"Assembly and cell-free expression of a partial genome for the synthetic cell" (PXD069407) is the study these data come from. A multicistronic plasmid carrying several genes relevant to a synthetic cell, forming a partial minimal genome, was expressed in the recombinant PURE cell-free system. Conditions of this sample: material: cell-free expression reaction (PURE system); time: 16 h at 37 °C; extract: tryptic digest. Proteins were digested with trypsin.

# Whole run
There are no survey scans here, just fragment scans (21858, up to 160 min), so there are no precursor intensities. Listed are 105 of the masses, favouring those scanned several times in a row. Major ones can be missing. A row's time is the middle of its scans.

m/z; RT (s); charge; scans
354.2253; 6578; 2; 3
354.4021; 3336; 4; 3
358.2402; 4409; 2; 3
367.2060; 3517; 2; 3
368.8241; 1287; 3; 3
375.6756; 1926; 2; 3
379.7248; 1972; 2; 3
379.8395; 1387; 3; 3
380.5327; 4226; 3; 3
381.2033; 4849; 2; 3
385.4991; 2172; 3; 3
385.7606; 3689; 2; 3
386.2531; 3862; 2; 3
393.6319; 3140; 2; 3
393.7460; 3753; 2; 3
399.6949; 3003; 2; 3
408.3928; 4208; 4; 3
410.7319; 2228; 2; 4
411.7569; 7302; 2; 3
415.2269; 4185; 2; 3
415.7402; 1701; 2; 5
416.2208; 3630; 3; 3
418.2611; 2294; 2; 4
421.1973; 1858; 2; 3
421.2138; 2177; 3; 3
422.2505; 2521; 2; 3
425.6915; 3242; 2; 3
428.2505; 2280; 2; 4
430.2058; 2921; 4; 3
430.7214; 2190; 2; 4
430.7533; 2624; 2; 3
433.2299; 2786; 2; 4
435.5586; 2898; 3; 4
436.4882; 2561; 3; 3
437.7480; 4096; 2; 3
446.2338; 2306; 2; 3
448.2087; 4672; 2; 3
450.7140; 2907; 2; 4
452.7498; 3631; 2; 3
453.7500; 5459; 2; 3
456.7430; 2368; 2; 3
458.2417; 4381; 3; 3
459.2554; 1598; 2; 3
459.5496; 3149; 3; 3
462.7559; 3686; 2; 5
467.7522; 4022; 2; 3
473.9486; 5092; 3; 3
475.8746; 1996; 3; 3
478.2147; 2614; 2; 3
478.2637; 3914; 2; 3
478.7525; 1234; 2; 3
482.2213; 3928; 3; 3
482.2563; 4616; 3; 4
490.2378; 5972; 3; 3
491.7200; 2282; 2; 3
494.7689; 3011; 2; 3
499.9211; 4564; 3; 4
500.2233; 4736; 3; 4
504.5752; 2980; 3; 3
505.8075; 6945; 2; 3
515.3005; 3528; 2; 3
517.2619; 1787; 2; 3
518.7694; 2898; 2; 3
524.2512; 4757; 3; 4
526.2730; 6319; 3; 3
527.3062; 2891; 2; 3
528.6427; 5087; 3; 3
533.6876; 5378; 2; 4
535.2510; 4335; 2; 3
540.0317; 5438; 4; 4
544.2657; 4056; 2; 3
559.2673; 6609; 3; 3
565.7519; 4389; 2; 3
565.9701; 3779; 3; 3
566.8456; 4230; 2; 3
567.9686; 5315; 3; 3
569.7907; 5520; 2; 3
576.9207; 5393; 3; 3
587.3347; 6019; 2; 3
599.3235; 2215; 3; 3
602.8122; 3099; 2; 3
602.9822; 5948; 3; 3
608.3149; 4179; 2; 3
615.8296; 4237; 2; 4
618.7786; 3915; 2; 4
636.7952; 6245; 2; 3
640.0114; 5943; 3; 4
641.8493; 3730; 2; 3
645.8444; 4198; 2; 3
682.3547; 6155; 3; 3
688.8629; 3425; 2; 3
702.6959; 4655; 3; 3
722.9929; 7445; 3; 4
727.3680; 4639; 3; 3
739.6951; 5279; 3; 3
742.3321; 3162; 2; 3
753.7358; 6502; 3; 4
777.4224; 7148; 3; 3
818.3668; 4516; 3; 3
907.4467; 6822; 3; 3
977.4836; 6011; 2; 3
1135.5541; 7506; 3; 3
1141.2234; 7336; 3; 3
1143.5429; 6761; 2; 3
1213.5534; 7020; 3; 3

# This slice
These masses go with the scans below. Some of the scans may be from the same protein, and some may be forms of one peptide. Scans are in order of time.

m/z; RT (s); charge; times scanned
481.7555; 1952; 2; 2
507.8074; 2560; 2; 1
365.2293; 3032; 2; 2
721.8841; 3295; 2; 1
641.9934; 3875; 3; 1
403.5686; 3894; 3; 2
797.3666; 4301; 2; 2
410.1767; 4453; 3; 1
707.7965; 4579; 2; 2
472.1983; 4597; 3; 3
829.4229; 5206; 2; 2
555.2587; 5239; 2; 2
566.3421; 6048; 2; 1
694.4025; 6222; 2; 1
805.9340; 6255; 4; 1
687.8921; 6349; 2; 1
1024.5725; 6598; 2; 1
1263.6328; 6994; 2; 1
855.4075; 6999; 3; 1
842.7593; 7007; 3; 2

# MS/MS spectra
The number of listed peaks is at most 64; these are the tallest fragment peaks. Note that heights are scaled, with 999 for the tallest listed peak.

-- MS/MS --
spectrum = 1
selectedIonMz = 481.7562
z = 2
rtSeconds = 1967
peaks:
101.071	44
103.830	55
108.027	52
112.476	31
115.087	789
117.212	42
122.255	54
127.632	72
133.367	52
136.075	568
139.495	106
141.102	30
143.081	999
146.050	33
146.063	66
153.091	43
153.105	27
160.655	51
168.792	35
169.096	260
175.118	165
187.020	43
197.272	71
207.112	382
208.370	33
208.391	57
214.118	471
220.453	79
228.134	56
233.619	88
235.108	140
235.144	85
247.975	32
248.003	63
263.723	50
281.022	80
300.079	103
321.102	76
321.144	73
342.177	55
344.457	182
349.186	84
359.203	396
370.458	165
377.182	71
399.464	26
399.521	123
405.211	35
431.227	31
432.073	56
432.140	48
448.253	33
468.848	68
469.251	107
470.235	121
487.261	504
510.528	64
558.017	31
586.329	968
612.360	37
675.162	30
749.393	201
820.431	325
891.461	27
Proposed peptides:
- AAAYVQPSR	0.99
Source protein: Glycine--tRNA ligase alpha subunit (glyQ, P67026, Escherichia coli)
Ions assigned: [(101.071, "immonium Q"), (115.087, "a2"), (136.075, "immonium Y"), (143.081, "b2"), (175.118, "y1"), (207.112, "internal AY-CO"), (214.118, "b3"), (228.134, "internal VQ"), (235.108, "internal AY"), (342.177, "y3-NH3"), (349.186, "a4"), (359.203, "y3"), (377.182, "b4"), (405.211, "internal AAYV"), (469.251, "y4-H2O"), (470.235, "y4-NH3"), (487.261, "y4"), (586.329, "y5"), (749.393, "y6"), (820.431, "y7"), (891.461, "y8")]

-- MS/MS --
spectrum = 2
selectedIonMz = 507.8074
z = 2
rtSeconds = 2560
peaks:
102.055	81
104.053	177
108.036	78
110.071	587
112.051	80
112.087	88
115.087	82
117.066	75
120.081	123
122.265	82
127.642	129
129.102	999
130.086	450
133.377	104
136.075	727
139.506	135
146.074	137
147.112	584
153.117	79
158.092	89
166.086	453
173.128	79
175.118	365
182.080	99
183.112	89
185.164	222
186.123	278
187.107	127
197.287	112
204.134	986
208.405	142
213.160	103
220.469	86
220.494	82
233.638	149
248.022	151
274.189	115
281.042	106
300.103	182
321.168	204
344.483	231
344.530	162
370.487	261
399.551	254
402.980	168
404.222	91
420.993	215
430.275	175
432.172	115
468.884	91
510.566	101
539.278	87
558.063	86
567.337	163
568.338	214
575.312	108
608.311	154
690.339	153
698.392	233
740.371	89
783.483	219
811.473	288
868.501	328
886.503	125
Proposed peptides:
- LGRGIGSGLGK	0.90
Source protein: Large ribosomal subunit protein uL15 (rplO, P02413, Escherichia coli)
Ions assigned: [(112.087, "immonium R-NH3"), (129.102, "y1-H2O"), (130.086, "y1-NH3"), (147.112, "y1"), (186.123, "y2-H2O"), (187.107, "y2-NH3"), (204.134, "y2"), (698.392, "b8"), (783.483, "a9"), (811.473, "b9"), (868.501, "b10")]

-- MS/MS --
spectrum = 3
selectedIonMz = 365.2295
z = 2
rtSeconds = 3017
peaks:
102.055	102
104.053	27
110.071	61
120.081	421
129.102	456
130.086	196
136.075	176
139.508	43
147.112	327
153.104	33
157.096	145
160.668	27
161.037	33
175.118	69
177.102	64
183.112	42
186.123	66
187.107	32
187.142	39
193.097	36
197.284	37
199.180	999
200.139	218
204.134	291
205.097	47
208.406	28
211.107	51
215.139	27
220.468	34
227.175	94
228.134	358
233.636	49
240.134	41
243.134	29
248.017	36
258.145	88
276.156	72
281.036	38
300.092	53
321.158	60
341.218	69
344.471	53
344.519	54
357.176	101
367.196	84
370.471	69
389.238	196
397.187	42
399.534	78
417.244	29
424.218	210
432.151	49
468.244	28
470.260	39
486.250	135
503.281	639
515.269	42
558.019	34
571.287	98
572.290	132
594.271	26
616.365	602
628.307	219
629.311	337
Proposed peptides:
- LLLGGEK	0.40
- LLDGLAK	0.05
More than one peptide fits the precursor and some of the fragments.
Source protein: Succinate semialdehyde dehydrogenase [NAD(P)+] Sad (sad, P76149, Escherichia coli), if the peptide is right
Ions assigned (best match): [(102.055, "immonium E"), (129.102, "y1-H2O"), (130.086, "y1-NH3"), (147.112, "y1"), (199.180, "a2"), (227.175, "b2"), (228.134, "internal LGG"), (258.145, "y2-H2O"), (276.156, "y2"), (341.218, "internal LLGG"), (357.176, "internal LGGE"), (486.250, "y5-NH3"), (503.281, "y5"), (616.365, "y6")]
Probably mixed in: VGFGYGK, charge 2, m/z 364.19; its peaks: b2 157.096, y2 204.134, y3 367.196, y4 424.218, y5 571.287, y6 628.307

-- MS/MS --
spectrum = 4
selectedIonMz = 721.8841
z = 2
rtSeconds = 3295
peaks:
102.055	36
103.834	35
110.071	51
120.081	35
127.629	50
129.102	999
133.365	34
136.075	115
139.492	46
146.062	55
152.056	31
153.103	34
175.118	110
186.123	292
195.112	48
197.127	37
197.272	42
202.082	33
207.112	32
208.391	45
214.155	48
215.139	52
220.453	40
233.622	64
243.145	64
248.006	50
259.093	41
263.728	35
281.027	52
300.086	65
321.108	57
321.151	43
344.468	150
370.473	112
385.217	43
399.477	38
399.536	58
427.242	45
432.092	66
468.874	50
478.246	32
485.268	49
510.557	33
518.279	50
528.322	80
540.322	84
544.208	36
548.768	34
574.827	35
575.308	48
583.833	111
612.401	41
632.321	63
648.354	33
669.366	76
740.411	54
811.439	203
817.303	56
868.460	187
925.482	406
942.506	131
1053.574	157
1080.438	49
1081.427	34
Proposed peptides:
- GARAAIEAAGGKIEE	0.99
Source protein: Large ribosomal subunit protein uL15 (rplO, P02413, Escherichia coli)
Ions assigned: [(102.055, "immonium E"), (243.145, "internal GGK"), (259.093, "y2-H2O"), (427.242, "b5"), (518.279, "y4"), (540.322, "b6"), (574.827, "b13-H2O^2"), (575.308, "y5"), (583.833, "b13^2"), (632.321, "y6"), (648.354, "b14^2"), (669.366, "b7"), (811.439, "b9"), (868.460, "b10"), (925.482, "b11"), (1053.574, "b12")]

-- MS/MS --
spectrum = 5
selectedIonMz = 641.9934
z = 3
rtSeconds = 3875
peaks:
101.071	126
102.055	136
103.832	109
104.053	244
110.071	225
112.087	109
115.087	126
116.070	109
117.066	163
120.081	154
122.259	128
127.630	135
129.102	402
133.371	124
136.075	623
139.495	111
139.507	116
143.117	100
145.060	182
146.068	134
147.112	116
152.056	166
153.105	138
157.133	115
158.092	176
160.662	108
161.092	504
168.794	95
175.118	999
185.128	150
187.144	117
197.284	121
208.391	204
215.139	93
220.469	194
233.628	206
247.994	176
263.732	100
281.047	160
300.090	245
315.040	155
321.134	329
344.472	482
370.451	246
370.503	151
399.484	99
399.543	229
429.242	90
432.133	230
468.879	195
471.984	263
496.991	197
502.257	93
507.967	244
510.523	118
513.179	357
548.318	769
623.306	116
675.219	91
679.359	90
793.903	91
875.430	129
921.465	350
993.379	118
Proposed peptides:
- SGGGVRRGFEGGQMPLYR	0.90
Source protein: Large ribosomal subunit protein uL15 (rplO, P02413, Escherichia coli)
Ions assigned: [(101.071, "immonium Q"), (102.055, "immonium E"), (104.053, "immonium M"), (112.087, "immonium R-NH3"), (117.066, "a2"), (120.081, "immonium F"), (136.075, "immonium Y"), (145.060, "b2"), (158.092, "y1-NH3"), (175.118, "y1"), (502.257, "b10^2"), (548.318, "y4"), (623.306, "b13^2"), (679.359, "y5"), (793.903, "b16^2"), (875.430, "b17^2"), (921.465, "y8")]

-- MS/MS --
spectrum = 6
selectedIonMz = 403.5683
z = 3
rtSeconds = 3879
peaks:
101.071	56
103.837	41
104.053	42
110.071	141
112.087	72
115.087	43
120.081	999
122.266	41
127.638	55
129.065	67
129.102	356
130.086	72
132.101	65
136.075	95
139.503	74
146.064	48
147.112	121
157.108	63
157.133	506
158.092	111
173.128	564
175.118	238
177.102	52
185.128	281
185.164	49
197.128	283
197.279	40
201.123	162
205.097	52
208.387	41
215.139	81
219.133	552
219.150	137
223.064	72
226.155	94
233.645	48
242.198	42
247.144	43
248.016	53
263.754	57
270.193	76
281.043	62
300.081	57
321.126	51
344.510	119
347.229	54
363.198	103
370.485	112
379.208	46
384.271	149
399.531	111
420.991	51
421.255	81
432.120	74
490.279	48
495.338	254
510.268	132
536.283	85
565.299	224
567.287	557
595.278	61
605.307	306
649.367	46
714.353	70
Proposed peptides:
- RLPKFGFTSR	0.99
Source protein: Large ribosomal subunit protein uL15 (rplO, P02413, Escherichia coli)
Ions assigned: [(112.087, "immonium R-NH3"), (120.081, "immonium F"), (157.108, "y1-H2O"), (158.092, "y1-NH3"), (175.118, "y1"), (242.198, "a2"), (270.193, "b2"), (363.198, "y3"), (495.338, "b4"), (510.268, "y4"), (567.287, "y5"), (714.353, "y6")]

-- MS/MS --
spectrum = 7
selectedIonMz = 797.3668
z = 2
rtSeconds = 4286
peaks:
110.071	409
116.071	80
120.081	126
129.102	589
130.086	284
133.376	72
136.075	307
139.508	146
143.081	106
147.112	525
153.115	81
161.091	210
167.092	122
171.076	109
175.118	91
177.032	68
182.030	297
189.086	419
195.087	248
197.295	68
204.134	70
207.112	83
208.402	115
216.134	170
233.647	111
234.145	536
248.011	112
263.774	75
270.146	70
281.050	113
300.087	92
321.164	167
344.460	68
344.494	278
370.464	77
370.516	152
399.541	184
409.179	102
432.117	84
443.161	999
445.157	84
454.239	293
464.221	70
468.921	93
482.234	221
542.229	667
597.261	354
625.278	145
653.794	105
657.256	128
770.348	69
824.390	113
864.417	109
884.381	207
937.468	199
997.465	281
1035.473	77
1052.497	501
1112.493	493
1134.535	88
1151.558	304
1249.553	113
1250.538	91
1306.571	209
Proposed peptides: no confident match

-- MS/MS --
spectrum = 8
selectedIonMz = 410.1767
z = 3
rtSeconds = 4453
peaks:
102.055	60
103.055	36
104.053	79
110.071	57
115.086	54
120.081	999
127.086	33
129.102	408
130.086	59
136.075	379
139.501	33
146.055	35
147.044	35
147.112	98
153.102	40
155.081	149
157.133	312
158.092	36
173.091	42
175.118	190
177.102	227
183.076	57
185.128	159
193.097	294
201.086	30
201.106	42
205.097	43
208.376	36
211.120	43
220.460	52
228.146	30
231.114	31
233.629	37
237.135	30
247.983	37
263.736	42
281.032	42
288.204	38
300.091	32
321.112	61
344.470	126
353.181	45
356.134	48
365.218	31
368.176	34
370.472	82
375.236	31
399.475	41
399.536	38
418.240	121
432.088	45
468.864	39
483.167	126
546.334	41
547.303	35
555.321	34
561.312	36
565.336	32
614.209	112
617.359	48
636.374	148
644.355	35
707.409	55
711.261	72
Proposed peptides:
- EALGFPMC[Cysteinyl]NK	0.75
Source protein: Glycine--tRNA ligase alpha subunit (glyQ, P67026, Escherichia coli), if the peptide is right
Ions assigned: [(102.055, "a1"), (104.053, "immonium M"), (120.081, "immonium F"), (129.102, "y1-H2O"), (130.086, "y1-NH3"), (147.112, "y1"), (173.091, "a2"), (183.076, "b2-H2O"), (201.086, "b2"), (353.181, "b4-H2O"), (356.134, "y5^2"), (483.167, "y3"), (614.209, "y4"), (711.261, "y5")]

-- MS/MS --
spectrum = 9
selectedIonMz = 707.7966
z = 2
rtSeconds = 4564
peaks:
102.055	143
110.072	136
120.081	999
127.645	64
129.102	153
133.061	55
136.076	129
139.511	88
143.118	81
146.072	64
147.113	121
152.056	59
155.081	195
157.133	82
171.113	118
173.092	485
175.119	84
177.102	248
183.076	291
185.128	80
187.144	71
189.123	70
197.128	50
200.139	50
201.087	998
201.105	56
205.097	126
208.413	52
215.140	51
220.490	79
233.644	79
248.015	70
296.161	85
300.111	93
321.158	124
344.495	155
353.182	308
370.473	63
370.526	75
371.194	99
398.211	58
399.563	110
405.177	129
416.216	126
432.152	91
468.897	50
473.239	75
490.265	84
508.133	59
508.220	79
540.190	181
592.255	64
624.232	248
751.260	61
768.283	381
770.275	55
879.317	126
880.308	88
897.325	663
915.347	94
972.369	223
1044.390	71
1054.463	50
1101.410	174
Proposed peptides:
- EALGFPMC[Glutathione]NK	0.85
Source protein: Glycine--tRNA ligase alpha subunit (glyQ, P67026, Escherichia coli)
Ions assigned: [(102.055, "a1"), (120.081, "immonium F"), (129.102, "y1-H2O"), (143.118, "internal LG-CO"), (147.113, "y1"), (157.133, "internal AL-CO"), (171.113, "internal LG"), (173.092, "a2"), (177.102, "internal GF-CO"), (183.076, "b2-H2O"), (185.128, "internal AL"), (201.087, "b2"), (205.097, "internal GF"), (296.161, "b3-H2O"), (353.182, "b4-H2O"), (371.194, "b4"), (880.308, "y5-NH3"), (897.325, "y5"), (1044.390, "y6"), (1101.410, "y7")]

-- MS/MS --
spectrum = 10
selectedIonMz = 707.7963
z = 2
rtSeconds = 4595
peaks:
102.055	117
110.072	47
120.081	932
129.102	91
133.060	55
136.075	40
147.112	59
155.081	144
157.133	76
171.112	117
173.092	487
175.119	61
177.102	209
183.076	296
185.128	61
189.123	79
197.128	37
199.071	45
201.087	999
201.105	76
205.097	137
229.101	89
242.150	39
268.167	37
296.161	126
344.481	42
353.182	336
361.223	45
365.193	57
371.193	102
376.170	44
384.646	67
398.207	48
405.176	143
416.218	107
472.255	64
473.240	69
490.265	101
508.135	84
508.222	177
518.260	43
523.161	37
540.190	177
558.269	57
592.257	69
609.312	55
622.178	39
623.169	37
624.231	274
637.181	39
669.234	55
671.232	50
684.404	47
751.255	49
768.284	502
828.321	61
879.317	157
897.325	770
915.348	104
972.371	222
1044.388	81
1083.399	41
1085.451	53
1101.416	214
The same precursor as scan 9. The peaks in common include scan 9's b2, b4, y1, y5, y6 and y7.
Proposed peptides:
- EALGFPMC[Glutathione]NK	0.85
Source protein: Glycine--tRNA ligase alpha subunit (glyQ, P67026, Escherichia coli)
Ions assigned: [(102.055, "a1"), (120.081, "immonium F"), (129.102, "y1-H2O"), (147.112, "y1"), (157.133, "internal AL-CO"), (171.112, "internal LG"), (173.092, "a2"), (177.102, "internal GF-CO"), (183.076, "b2-H2O"), (185.128, "internal AL"), (201.087, "b2"), (201.105, "internal PM-CO"), (205.097, "internal GF"), (229.101, "internal PM"), (242.150, "internal ALG"), (296.161, "b3-H2O"), (353.182, "b4-H2O"), (371.193, "b4"), (376.170, "internal FPM"), (490.265, "a5"), (518.260, "b5"), (637.181, "internal PMC[Glutathione]"), (669.234, "y3"), (897.325, "y5"), (1044.388, "y6"), (1101.416, "y7")]

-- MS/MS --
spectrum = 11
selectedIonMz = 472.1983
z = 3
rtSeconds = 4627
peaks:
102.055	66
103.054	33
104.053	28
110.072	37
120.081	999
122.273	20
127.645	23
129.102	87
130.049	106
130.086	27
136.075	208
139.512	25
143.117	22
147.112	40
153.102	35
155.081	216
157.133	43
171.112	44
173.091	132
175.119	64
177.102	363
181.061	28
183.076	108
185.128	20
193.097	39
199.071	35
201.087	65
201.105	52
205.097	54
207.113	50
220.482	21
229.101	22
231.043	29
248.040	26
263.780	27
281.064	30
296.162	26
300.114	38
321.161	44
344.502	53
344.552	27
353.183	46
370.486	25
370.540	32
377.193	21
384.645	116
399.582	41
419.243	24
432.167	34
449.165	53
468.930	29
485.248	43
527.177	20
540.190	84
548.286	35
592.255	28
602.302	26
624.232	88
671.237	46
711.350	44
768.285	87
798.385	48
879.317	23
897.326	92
Proposed peptides:
- EALGFPMC[Glutathione]NK	0.35
Source protein: Glycine--tRNA ligase alpha subunit (glyQ, P67026, Escherichia coli), if the peptide is right
Ions assigned: [(102.055, "a1"), (104.053, "immonium M"), (120.081, "immonium F"), (129.102, "y1-H2O"), (130.086, "y1-NH3"), (147.112, "y1"), (173.091, "a2"), (183.076, "b2-H2O"), (201.087, "b2"), (296.162, "b3-H2O"), (353.183, "b4-H2O"), (449.165, "y5^2"), (897.326, "y5")]

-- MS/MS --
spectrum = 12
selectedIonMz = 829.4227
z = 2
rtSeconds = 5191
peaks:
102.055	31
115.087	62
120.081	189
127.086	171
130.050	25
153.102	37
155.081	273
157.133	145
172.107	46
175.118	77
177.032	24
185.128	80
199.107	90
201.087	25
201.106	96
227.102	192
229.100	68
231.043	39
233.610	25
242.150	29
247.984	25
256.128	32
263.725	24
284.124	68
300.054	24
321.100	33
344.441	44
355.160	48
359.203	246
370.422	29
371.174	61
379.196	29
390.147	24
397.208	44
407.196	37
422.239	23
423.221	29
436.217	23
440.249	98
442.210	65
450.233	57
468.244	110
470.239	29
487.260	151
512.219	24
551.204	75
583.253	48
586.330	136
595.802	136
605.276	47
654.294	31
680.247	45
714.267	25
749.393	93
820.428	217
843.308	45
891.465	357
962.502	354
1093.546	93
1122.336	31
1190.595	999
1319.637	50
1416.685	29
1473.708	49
Against scan 1, the neutral mass is about 695.33 Da heavier. Recurring here: that scan's y1, y3, y4, y5, y6, y7 and y8.
Proposed peptides:
- ALGPEPMAAAYVQPSR	0.99
Source protein: Glycine--tRNA ligase alpha subunit (glyQ, P67026, Escherichia coli)
Ions assigned: [(102.055, "immonium E"), (127.086, "internal GP-CO"), (155.081, "internal GP"), (157.133, "a2"), (175.118, "y1"), (185.128, "b2"), (199.107, "internal PE-CO"), (201.106, "internal PM-CO"), (227.102, "internal PE"), (229.100, "internal PM"), (242.150, "b3"), (284.124, "internal GPE"), (359.203, "y3"), (371.174, "internal PMAA"), (397.208, "internal LGPE"), (440.249, "a5"), (442.210, "internal PMAAA"), (450.233, "b5-H2O"), (468.244, "b5"), (470.239, "y4-NH3"), (487.260, "y4"), (586.330, "y5"), (595.802, "y11^2"), (605.276, "internal PMAAAY"), (749.393, "y6"), (820.428, "y7"), (891.465, "y8"), (962.502, "y9"), (1093.546, "y10"), (1190.595, "y11"), (1319.637, "y12"), (1416.685, "y13"), (1473.708, "y14")]

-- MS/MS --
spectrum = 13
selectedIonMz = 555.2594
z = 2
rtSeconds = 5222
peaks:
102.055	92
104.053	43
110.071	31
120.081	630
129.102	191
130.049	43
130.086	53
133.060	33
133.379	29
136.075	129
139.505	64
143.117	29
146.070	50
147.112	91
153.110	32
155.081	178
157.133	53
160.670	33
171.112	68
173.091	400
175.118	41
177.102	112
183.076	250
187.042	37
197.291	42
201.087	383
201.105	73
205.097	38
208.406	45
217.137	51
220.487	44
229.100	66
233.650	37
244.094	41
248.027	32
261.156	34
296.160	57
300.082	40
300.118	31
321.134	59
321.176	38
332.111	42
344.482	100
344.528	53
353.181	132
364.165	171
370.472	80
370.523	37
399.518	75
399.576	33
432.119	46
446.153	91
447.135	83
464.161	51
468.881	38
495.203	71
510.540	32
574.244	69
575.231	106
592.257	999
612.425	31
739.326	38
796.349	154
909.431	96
Compared with scan 10, this peptide measures about 305.07 Da lighter. The peaks in common include scan 10's b2 and y1. Shifted by that mass: that scan's y3 to 364.165, y5 to 592.257, y6 to 739.326, y7 to 796.349.
Proposed peptides:
- EALGFPMCNK	0.99
Source protein: Glycine--tRNA ligase alpha subunit (glyQ, P67026, Escherichia coli)
Ions assigned: [(102.055, "a1"), (104.053, "immonium M"), (120.081, "immonium F"), (129.102, "y1-H2O"), (130.086, "y1-NH3"), (143.117, "internal LG-CO"), (147.112, "y1"), (171.112, "internal LG"), (173.091, "a2"), (177.102, "internal GF-CO"), (183.076, "b2-H2O"), (201.087, "b2"), (201.105, "internal PM-CO"), (205.097, "internal GF"), (229.100, "internal PM"), (261.156, "y2"), (296.160, "b3-H2O"), (332.111, "internal PMC"), (353.181, "b4-H2O"), (364.165, "y3"), (446.153, "internal PMCN"), (495.203, "y4"), (575.231, "y5-NH3"), (592.257, "y5"), (739.326, "y6"), (796.349, "y7"), (909.431, "y8")]

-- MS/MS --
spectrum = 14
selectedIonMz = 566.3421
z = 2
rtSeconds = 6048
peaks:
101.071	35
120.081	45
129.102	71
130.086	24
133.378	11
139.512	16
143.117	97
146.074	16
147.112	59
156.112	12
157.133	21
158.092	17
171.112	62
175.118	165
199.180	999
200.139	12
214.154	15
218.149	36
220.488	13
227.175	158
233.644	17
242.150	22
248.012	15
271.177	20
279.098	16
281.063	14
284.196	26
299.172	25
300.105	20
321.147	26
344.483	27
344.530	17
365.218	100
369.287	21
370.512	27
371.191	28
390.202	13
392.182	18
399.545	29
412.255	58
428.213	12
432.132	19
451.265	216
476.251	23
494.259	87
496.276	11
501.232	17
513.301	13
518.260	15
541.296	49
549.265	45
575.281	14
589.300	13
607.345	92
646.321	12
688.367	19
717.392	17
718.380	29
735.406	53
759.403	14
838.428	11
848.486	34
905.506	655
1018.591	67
Proposed peptides:
- IIGIQIEFAK	0.99
Source protein: Large ribosomal subunit protein uL15 (rplO, P02413, Escherichia coli)
Ions assigned: [(101.071, "immonium Q"), (120.081, "immonium F"), (129.102, "y1-H2O"), (130.086, "y1-NH3"), (143.117, "internal IG-CO"), (147.112, "y1"), (171.112, "internal IG"), (199.180, "a2"), (200.139, "y2-H2O"), (214.154, "internal IQ-CO"), (218.149, "y2"), (227.175, "b2"), (242.150, "internal IQ"), (284.196, "b3"), (299.172, "internal GIQ"), (365.218, "y3"), (371.191, "internal QIE"), (390.202, "internal IEF"), (412.255, "internal IGIQ"), (476.251, "y4-H2O"), (494.259, "y4"), (518.260, "internal QIEF"), (607.345, "y5"), (717.392, "y6-H2O"), (718.380, "y6-NH3"), (735.406, "y6"), (848.486, "y7"), (905.506, "y8"), (1018.591, "y9")]

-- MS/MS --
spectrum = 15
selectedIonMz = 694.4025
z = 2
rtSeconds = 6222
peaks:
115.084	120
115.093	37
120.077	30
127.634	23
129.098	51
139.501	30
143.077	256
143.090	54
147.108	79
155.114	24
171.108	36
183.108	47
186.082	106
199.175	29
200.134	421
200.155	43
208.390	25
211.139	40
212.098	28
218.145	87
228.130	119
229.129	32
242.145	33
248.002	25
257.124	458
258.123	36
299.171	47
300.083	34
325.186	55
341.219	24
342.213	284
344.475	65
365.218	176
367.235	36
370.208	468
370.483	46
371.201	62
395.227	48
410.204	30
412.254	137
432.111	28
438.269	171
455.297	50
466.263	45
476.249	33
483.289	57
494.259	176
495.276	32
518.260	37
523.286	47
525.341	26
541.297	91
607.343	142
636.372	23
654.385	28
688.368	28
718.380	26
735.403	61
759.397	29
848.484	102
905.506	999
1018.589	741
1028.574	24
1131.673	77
Against scan 14, this peptide measures about 256.12 Da heavier. The peaks in common include that scan's y3, y4, y5, y6, y7, y8 and y9. Shifted by that mass: scan 14's b2 to 483.289 (b5 here).
Proposed peptides:
- AANIIGIQIEFAK	0.99
Source protein: Large ribosomal subunit protein uL15 (rplO, P02413, Escherichia coli)
Ions assigned: [(229.129, "a3"), (257.124, "b3"), (299.171, "internal ANI"), (341.219, "internal NII"), (342.213, "a4"), (365.218, "y3"), (370.208, "b4"), (412.254, "internal ANII"), (455.297, "a5"), (466.263, "b5-NH3"), (476.249, "y4-H2O"), (483.289, "b5"), (494.259, "y4"), (518.260, "internal QIEF"), (523.286, "b6-NH3"), (607.343, "y5"), (636.372, "b7-NH3"), (718.380, "y6-NH3"), (735.403, "y6"), (848.484, "y7"), (905.506, "y8"), (1018.589, "y9"), (1131.673, "y10")]

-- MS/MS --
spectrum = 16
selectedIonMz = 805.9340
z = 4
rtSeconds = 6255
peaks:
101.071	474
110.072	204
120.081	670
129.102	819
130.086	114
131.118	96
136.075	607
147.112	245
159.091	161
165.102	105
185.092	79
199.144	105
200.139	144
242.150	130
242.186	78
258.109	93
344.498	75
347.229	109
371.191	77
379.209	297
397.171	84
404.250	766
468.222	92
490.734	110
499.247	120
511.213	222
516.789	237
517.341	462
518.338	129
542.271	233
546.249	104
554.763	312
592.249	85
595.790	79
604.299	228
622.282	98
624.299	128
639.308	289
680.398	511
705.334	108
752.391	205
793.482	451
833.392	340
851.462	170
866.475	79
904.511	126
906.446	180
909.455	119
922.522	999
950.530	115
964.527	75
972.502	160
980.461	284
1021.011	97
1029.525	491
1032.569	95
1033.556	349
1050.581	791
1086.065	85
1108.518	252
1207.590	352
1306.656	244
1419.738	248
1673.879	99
Proposed peptides:
- LQHYYQFQVVIKPSPDNIQELYLGSLK	0.99
Source protein: Glycine--tRNA ligase alpha subunit (glyQ, P67026, Escherichia coli)
Ions assigned: [(101.071, "immonium Q"), (110.072, "immonium H"), (120.081, "immonium F"), (129.102, "y1-H2O"), (130.086, "y1-NH3"), (136.075, "immonium Y"), (147.112, "y1"), (185.092, "internal PS"), (199.144, "internal VV"), (242.150, "b2"), (242.186, "y2-H2O"), (258.109, "internal QE"), (347.229, "y3"), (371.191, "internal IQE"), (379.209, "b3"), (397.171, "internal PSPD"), (404.250, "y4"), (490.734, "b7^2"), (511.213, "internal PSPDN"), (516.789, "y9-H2O^2"), (542.271, "b4"), (546.249, "b8-NH3^2"), (554.763, "b8^2"), (592.249, "internal QHYY"), (595.790, "b9-NH3^2"), (604.299, "b9^2"), (624.299, "internal PSPDNI"), (680.398, "y6"), (705.334, "b5"), (793.482, "y7"), (833.392, "b6"), (904.511, "y8-H2O"), (922.522, "y8"), (972.502, "b16^2"), (980.461, "b7"), (1021.011, "b17-NH3^2"), (1029.525, "b17^2"), (1032.569, "y9-H2O"), (1033.556, "y9-NH3"), (1050.581, "y9"), (1086.065, "b18^2"), (1108.518, "b8"), (1207.590, "b9"), (1306.656, "b10"), (1419.738, "b11"), (1673.879, "y15")]

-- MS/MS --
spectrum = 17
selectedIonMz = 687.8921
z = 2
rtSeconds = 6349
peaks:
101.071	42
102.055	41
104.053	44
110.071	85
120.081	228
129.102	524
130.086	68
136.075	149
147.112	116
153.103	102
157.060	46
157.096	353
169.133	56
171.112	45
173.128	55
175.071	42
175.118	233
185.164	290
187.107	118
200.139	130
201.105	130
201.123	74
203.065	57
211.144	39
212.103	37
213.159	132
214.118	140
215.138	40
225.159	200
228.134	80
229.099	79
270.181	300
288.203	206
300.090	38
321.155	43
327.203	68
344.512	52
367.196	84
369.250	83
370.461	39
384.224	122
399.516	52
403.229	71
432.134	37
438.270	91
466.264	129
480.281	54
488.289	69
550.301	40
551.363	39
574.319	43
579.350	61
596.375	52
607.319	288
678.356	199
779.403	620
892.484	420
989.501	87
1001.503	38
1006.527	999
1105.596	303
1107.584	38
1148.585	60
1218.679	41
Proposed peptides:
- GVLVNITAGFDLR	0.99
Source protein: Cell division protein FtsZ (ftsZ, P0A9A8, Escherichia coli)
Ions assigned: [(120.081, "immonium F"), (129.102, "a2"), (157.096, "b2"), (175.118, "y1"), (185.164, "internal VL-CO"), (200.139, "internal NI-CO"), (213.159, "internal VL"), (214.118, "internal VN"), (215.138, "internal IT"), (228.134, "internal NI"), (270.181, "b3"), (288.203, "y2"), (327.203, "internal LVN"), (369.250, "b4"), (403.229, "y3"), (466.264, "b5-NH3"), (550.301, "y4"), (579.350, "b6-NH3"), (596.375, "b6"), (607.319, "y5"), (678.356, "y6"), (779.403, "y7"), (892.484, "y8"), (989.501, "y9-NH3"), (1006.527, "y9"), (1105.596, "y10"), (1218.679, "y11")]

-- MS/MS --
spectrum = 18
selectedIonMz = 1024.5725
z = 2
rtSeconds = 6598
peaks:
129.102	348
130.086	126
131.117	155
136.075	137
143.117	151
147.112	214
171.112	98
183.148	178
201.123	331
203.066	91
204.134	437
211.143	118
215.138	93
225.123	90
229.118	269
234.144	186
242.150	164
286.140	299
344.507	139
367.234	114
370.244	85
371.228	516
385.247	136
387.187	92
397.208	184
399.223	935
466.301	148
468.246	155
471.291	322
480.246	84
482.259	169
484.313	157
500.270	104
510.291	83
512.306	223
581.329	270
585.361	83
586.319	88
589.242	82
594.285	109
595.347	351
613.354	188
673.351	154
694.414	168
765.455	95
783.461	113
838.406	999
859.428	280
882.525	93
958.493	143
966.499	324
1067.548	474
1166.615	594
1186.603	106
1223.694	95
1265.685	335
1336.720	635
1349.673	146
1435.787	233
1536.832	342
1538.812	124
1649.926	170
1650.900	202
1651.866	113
Proposed peptides:
- DLGILTVAVVTKPFNFEGK	0.99
Source protein: Cell division protein FtsZ (ftsZ, P0A9A8, Escherichia coli)
Ions assigned: [(129.102, "y1-H2O"), (130.086, "y1-NH3"), (143.117, "internal LG-CO"), (147.112, "y1"), (171.112, "internal LG"), (201.123, "a2"), (204.134, "y2"), (215.138, "internal LT"), (229.118, "b2"), (286.140, "b3"), (371.228, "a4"), (399.223, "b4"), (480.246, "y4"), (484.313, "a5"), (512.306, "b5"), (585.361, "a6"), (594.285, "y5"), (595.347, "b6-H2O"), (613.354, "b6"), (694.414, "b7-H2O"), (765.455, "b8-H2O"), (783.461, "b8"), (838.406, "y7"), (882.525, "b9"), (966.499, "y8"), (1067.548, "y9"), (1166.615, "y10"), (1265.685, "y11"), (1336.720, "y12"), (1435.787, "y13"), (1536.832, "y14"), (1649.926, "y15")]

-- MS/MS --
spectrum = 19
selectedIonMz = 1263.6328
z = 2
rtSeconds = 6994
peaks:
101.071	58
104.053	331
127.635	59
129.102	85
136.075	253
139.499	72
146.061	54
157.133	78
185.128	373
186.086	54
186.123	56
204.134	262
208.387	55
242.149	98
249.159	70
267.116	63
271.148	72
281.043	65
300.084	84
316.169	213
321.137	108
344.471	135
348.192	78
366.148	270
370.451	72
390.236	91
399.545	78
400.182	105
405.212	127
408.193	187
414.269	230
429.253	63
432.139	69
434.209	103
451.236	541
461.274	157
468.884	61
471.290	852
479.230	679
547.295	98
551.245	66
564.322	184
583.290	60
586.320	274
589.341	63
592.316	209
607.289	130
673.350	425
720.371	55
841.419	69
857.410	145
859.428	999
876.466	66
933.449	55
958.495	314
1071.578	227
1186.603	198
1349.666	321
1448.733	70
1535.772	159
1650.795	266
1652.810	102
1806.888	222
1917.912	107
Proposed peptides:
- LAMYIQGVDSVYDLVWSDGPLGK	0.99
Source protein: Glycine--tRNA ligase alpha subunit (glyQ, P67026, Escherichia coli)
Ions assigned: [(101.071, "immonium Q"), (104.053, "immonium M"), (129.102, "y1-H2O"), (136.075, "immonium Y"), (157.133, "a2"), (185.128, "b2"), (186.086, "internal QG"), (186.123, "y2-H2O"), (204.134, "y2"), (242.149, "internal IQ"), (316.169, "b3"), (366.148, "internal AMY"), (400.182, "internal QGVD"), (405.212, "internal YIQ"), (408.193, "internal MYI"), (414.269, "y4"), (451.236, "a4"), (471.290, "y5"), (479.230, "b4"), (564.322, "a5"), (586.320, "y6"), (592.316, "b5"), (673.350, "y7"), (720.371, "b6"), (841.419, "y8-H2O"), (859.428, "y8"), (876.466, "b8"), (958.495, "y9"), (1071.578, "y10"), (1186.603, "y11"), (1349.666, "y12"), (1448.733, "y13"), (1535.772, "y14"), (1650.795, "y15"), (1806.888, "y17"), (1917.912, "y18-NH3")]

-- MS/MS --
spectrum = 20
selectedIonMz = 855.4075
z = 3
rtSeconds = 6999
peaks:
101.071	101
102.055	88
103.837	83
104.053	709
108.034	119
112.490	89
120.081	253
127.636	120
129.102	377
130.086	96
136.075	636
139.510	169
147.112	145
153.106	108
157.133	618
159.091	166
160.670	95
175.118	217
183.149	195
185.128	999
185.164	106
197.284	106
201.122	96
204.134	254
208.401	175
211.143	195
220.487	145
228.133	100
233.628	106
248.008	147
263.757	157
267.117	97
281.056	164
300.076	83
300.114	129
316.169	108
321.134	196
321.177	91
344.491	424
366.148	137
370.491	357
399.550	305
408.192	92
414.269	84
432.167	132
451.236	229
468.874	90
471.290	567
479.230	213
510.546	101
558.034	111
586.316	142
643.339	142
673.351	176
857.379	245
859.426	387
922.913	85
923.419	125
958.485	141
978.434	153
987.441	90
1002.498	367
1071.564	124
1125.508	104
Compared with scan 19, the neutral mass is about 37.95 Da heavier. Recurring here: scan 19's y2, y4, y5, y6, y7, y8, y9 and y10.
Proposed peptides:
- LAMYIQGVDSVYDLVWSDGPLGK and a calcium ion in place of two protons (+37.947 Da), position not fixed by the fragments	0.90
Source protein: Glycine--tRNA ligase alpha subunit (glyQ, P67026, Escherichia coli)
Ions assigned: [(101.071, "immonium Q"), (104.053, "immonium M"), (129.102, "y1-H2O"), (130.086, "y1-NH3"), (136.075, "immonium Y"), (147.112, "y1"), (157.133, "a2"), (159.091, "immonium W"), (183.149, "internal PL-CO"), (185.128, "b2"), (204.134, "y2"), (211.143, "internal PL"), (316.169, "b3"), (366.148, "internal AMY"), (408.192, "internal MYI"), (414.269, "y4"), (451.236, "a4"), (471.290, "y5"), (479.230, "b4"), (586.316, "y6"), (673.351, "y7"), (859.426, "y8"), (922.913, "y17^2"), (923.419, "y17^2+i"), (958.485, "y9"), (978.434, "y18-NH3^2"), (1071.564, "y10")]

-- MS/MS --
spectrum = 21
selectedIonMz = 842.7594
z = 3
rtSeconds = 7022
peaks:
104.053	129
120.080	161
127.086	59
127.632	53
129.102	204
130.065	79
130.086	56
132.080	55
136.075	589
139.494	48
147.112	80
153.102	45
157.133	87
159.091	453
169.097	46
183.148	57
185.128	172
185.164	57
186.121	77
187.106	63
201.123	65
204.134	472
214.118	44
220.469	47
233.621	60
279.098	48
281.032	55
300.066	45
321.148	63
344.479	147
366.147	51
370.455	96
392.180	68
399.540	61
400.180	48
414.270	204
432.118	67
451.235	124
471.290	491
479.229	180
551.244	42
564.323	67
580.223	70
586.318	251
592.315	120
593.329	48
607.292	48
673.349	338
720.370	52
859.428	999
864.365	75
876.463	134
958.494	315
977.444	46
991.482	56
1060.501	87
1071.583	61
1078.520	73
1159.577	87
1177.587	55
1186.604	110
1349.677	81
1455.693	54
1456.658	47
Same neutral mass as scan 19, in a different charge state and at about the same time. Recurring here: scan 19's y5, y6, y7, y8, y9, y10, y11 and y12.
Proposed peptides:
- LAMYIQGVDSVYDLVWSDGPLGK	0.99
Source protein: Glycine--tRNA ligase alpha subunit (glyQ, P67026, Escherichia coli)
Ions assigned: [(104.053, "immonium M"), (129.102, "y1-H2O"), (130.086, "y1-NH3"), (136.075, "immonium Y"), (147.112, "y1"), (157.133, "a2"), (159.091, "immonium W"), (185.128, "b2"), (186.121, "y2-H2O"), (187.106, "y2-NH3"), (204.134, "y2"), (279.098, "internal YD"), (366.147, "internal AMY"), (392.180, "internal YDL"), (400.180, "internal QGVD"), (414.270, "y4"), (451.235, "a4"), (471.290, "y5"), (479.229, "b4"), (564.323, "a5"), (586.318, "y6"), (592.315, "b5"), (673.349, "y7"), (720.370, "b6"), (859.428, "y8"), (876.463, "b8"), (958.494, "y9"), (991.482, "b9"), (1060.501, "b10-H2O"), (1071.583, "y10"), (1078.520, "b10"), (1159.577, "b11-H2O"), (1177.587, "b11"), (1186.604, "y11"), (1349.677, "y12"), (1455.693, "b13")]

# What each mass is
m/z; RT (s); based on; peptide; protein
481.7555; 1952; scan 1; AAAYVQPSR; glyQ
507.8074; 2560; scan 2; LGRGIGSGLGK; rplO
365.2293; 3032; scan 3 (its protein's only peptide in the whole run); LLLGGEK (only a guess); sad, if the peptide is right (rests on one peptide)
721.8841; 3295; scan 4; GARAAIEAAGGKIEE; rplO
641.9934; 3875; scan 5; SGGGVRRGFEGGQMPLYR; rplO
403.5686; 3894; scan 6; RLPKFGFTSR; rplO
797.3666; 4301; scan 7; unassigned; -
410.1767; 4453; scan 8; EALGFPMC[Cysteinyl]NK (uncertain); glyQ, if the peptide is right
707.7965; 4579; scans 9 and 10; EALGFPMC[Glutathione]NK; glyQ
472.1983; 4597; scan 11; EALGFPMC[Glutathione]NK (only a guess); glyQ, if the peptide is right
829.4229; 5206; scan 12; ALGPEPMAAAYVQPSR; glyQ
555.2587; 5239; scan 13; EALGFPMCNK; glyQ
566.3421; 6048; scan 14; IIGIQIEFAK; rplO
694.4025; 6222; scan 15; AANIIGIQIEFAK; rplO
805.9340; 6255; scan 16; LQHYYQFQVVIKPSPDNIQELYLGSLK; glyQ
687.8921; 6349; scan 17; GVLVNITAGFDLR; ftsZ
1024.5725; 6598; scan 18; DLGILTVAVVTKPFNFEGK; ftsZ
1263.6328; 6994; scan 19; LAMYIQGVDSVYDLVWSDGPLGK; glyQ
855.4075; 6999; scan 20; LAMYIQGVDSVYDLVWSDGPLGK and a calcium ion in place of two protons (+37.947 Da), position not fixed by the fragments; glyQ
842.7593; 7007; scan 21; LAMYIQGVDSVYDLVWSDGPLGK; glyQ

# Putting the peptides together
- Scans 1, 9, 10, 12, 13, 16, 19, 20 and 21: 5 peptides of Glycine--tRNA ligase alpha subunit (glyQ, P67026, Escherichia coli). These scans cover residues 48-63, 77-103, 170-192 and 292-301 of its 303 residues. Scans 8 and 11 may belong here too.
- Scans 2, 4, 5, 6, 14 and 15: 6 peptides of Large ribosomal subunit protein uL15 (rplO, P02413, Escherichia coli). These scans cover residues 19-29, 42-69, 97-109 and 130-144 of its 144 residues.
- Scans 17 and 18: 2 peptides of Cell division protein FtsZ (ftsZ, P0A9A8, Escherichia coli). These scans cover residues 122-140 and 259-271 of its 383 residues.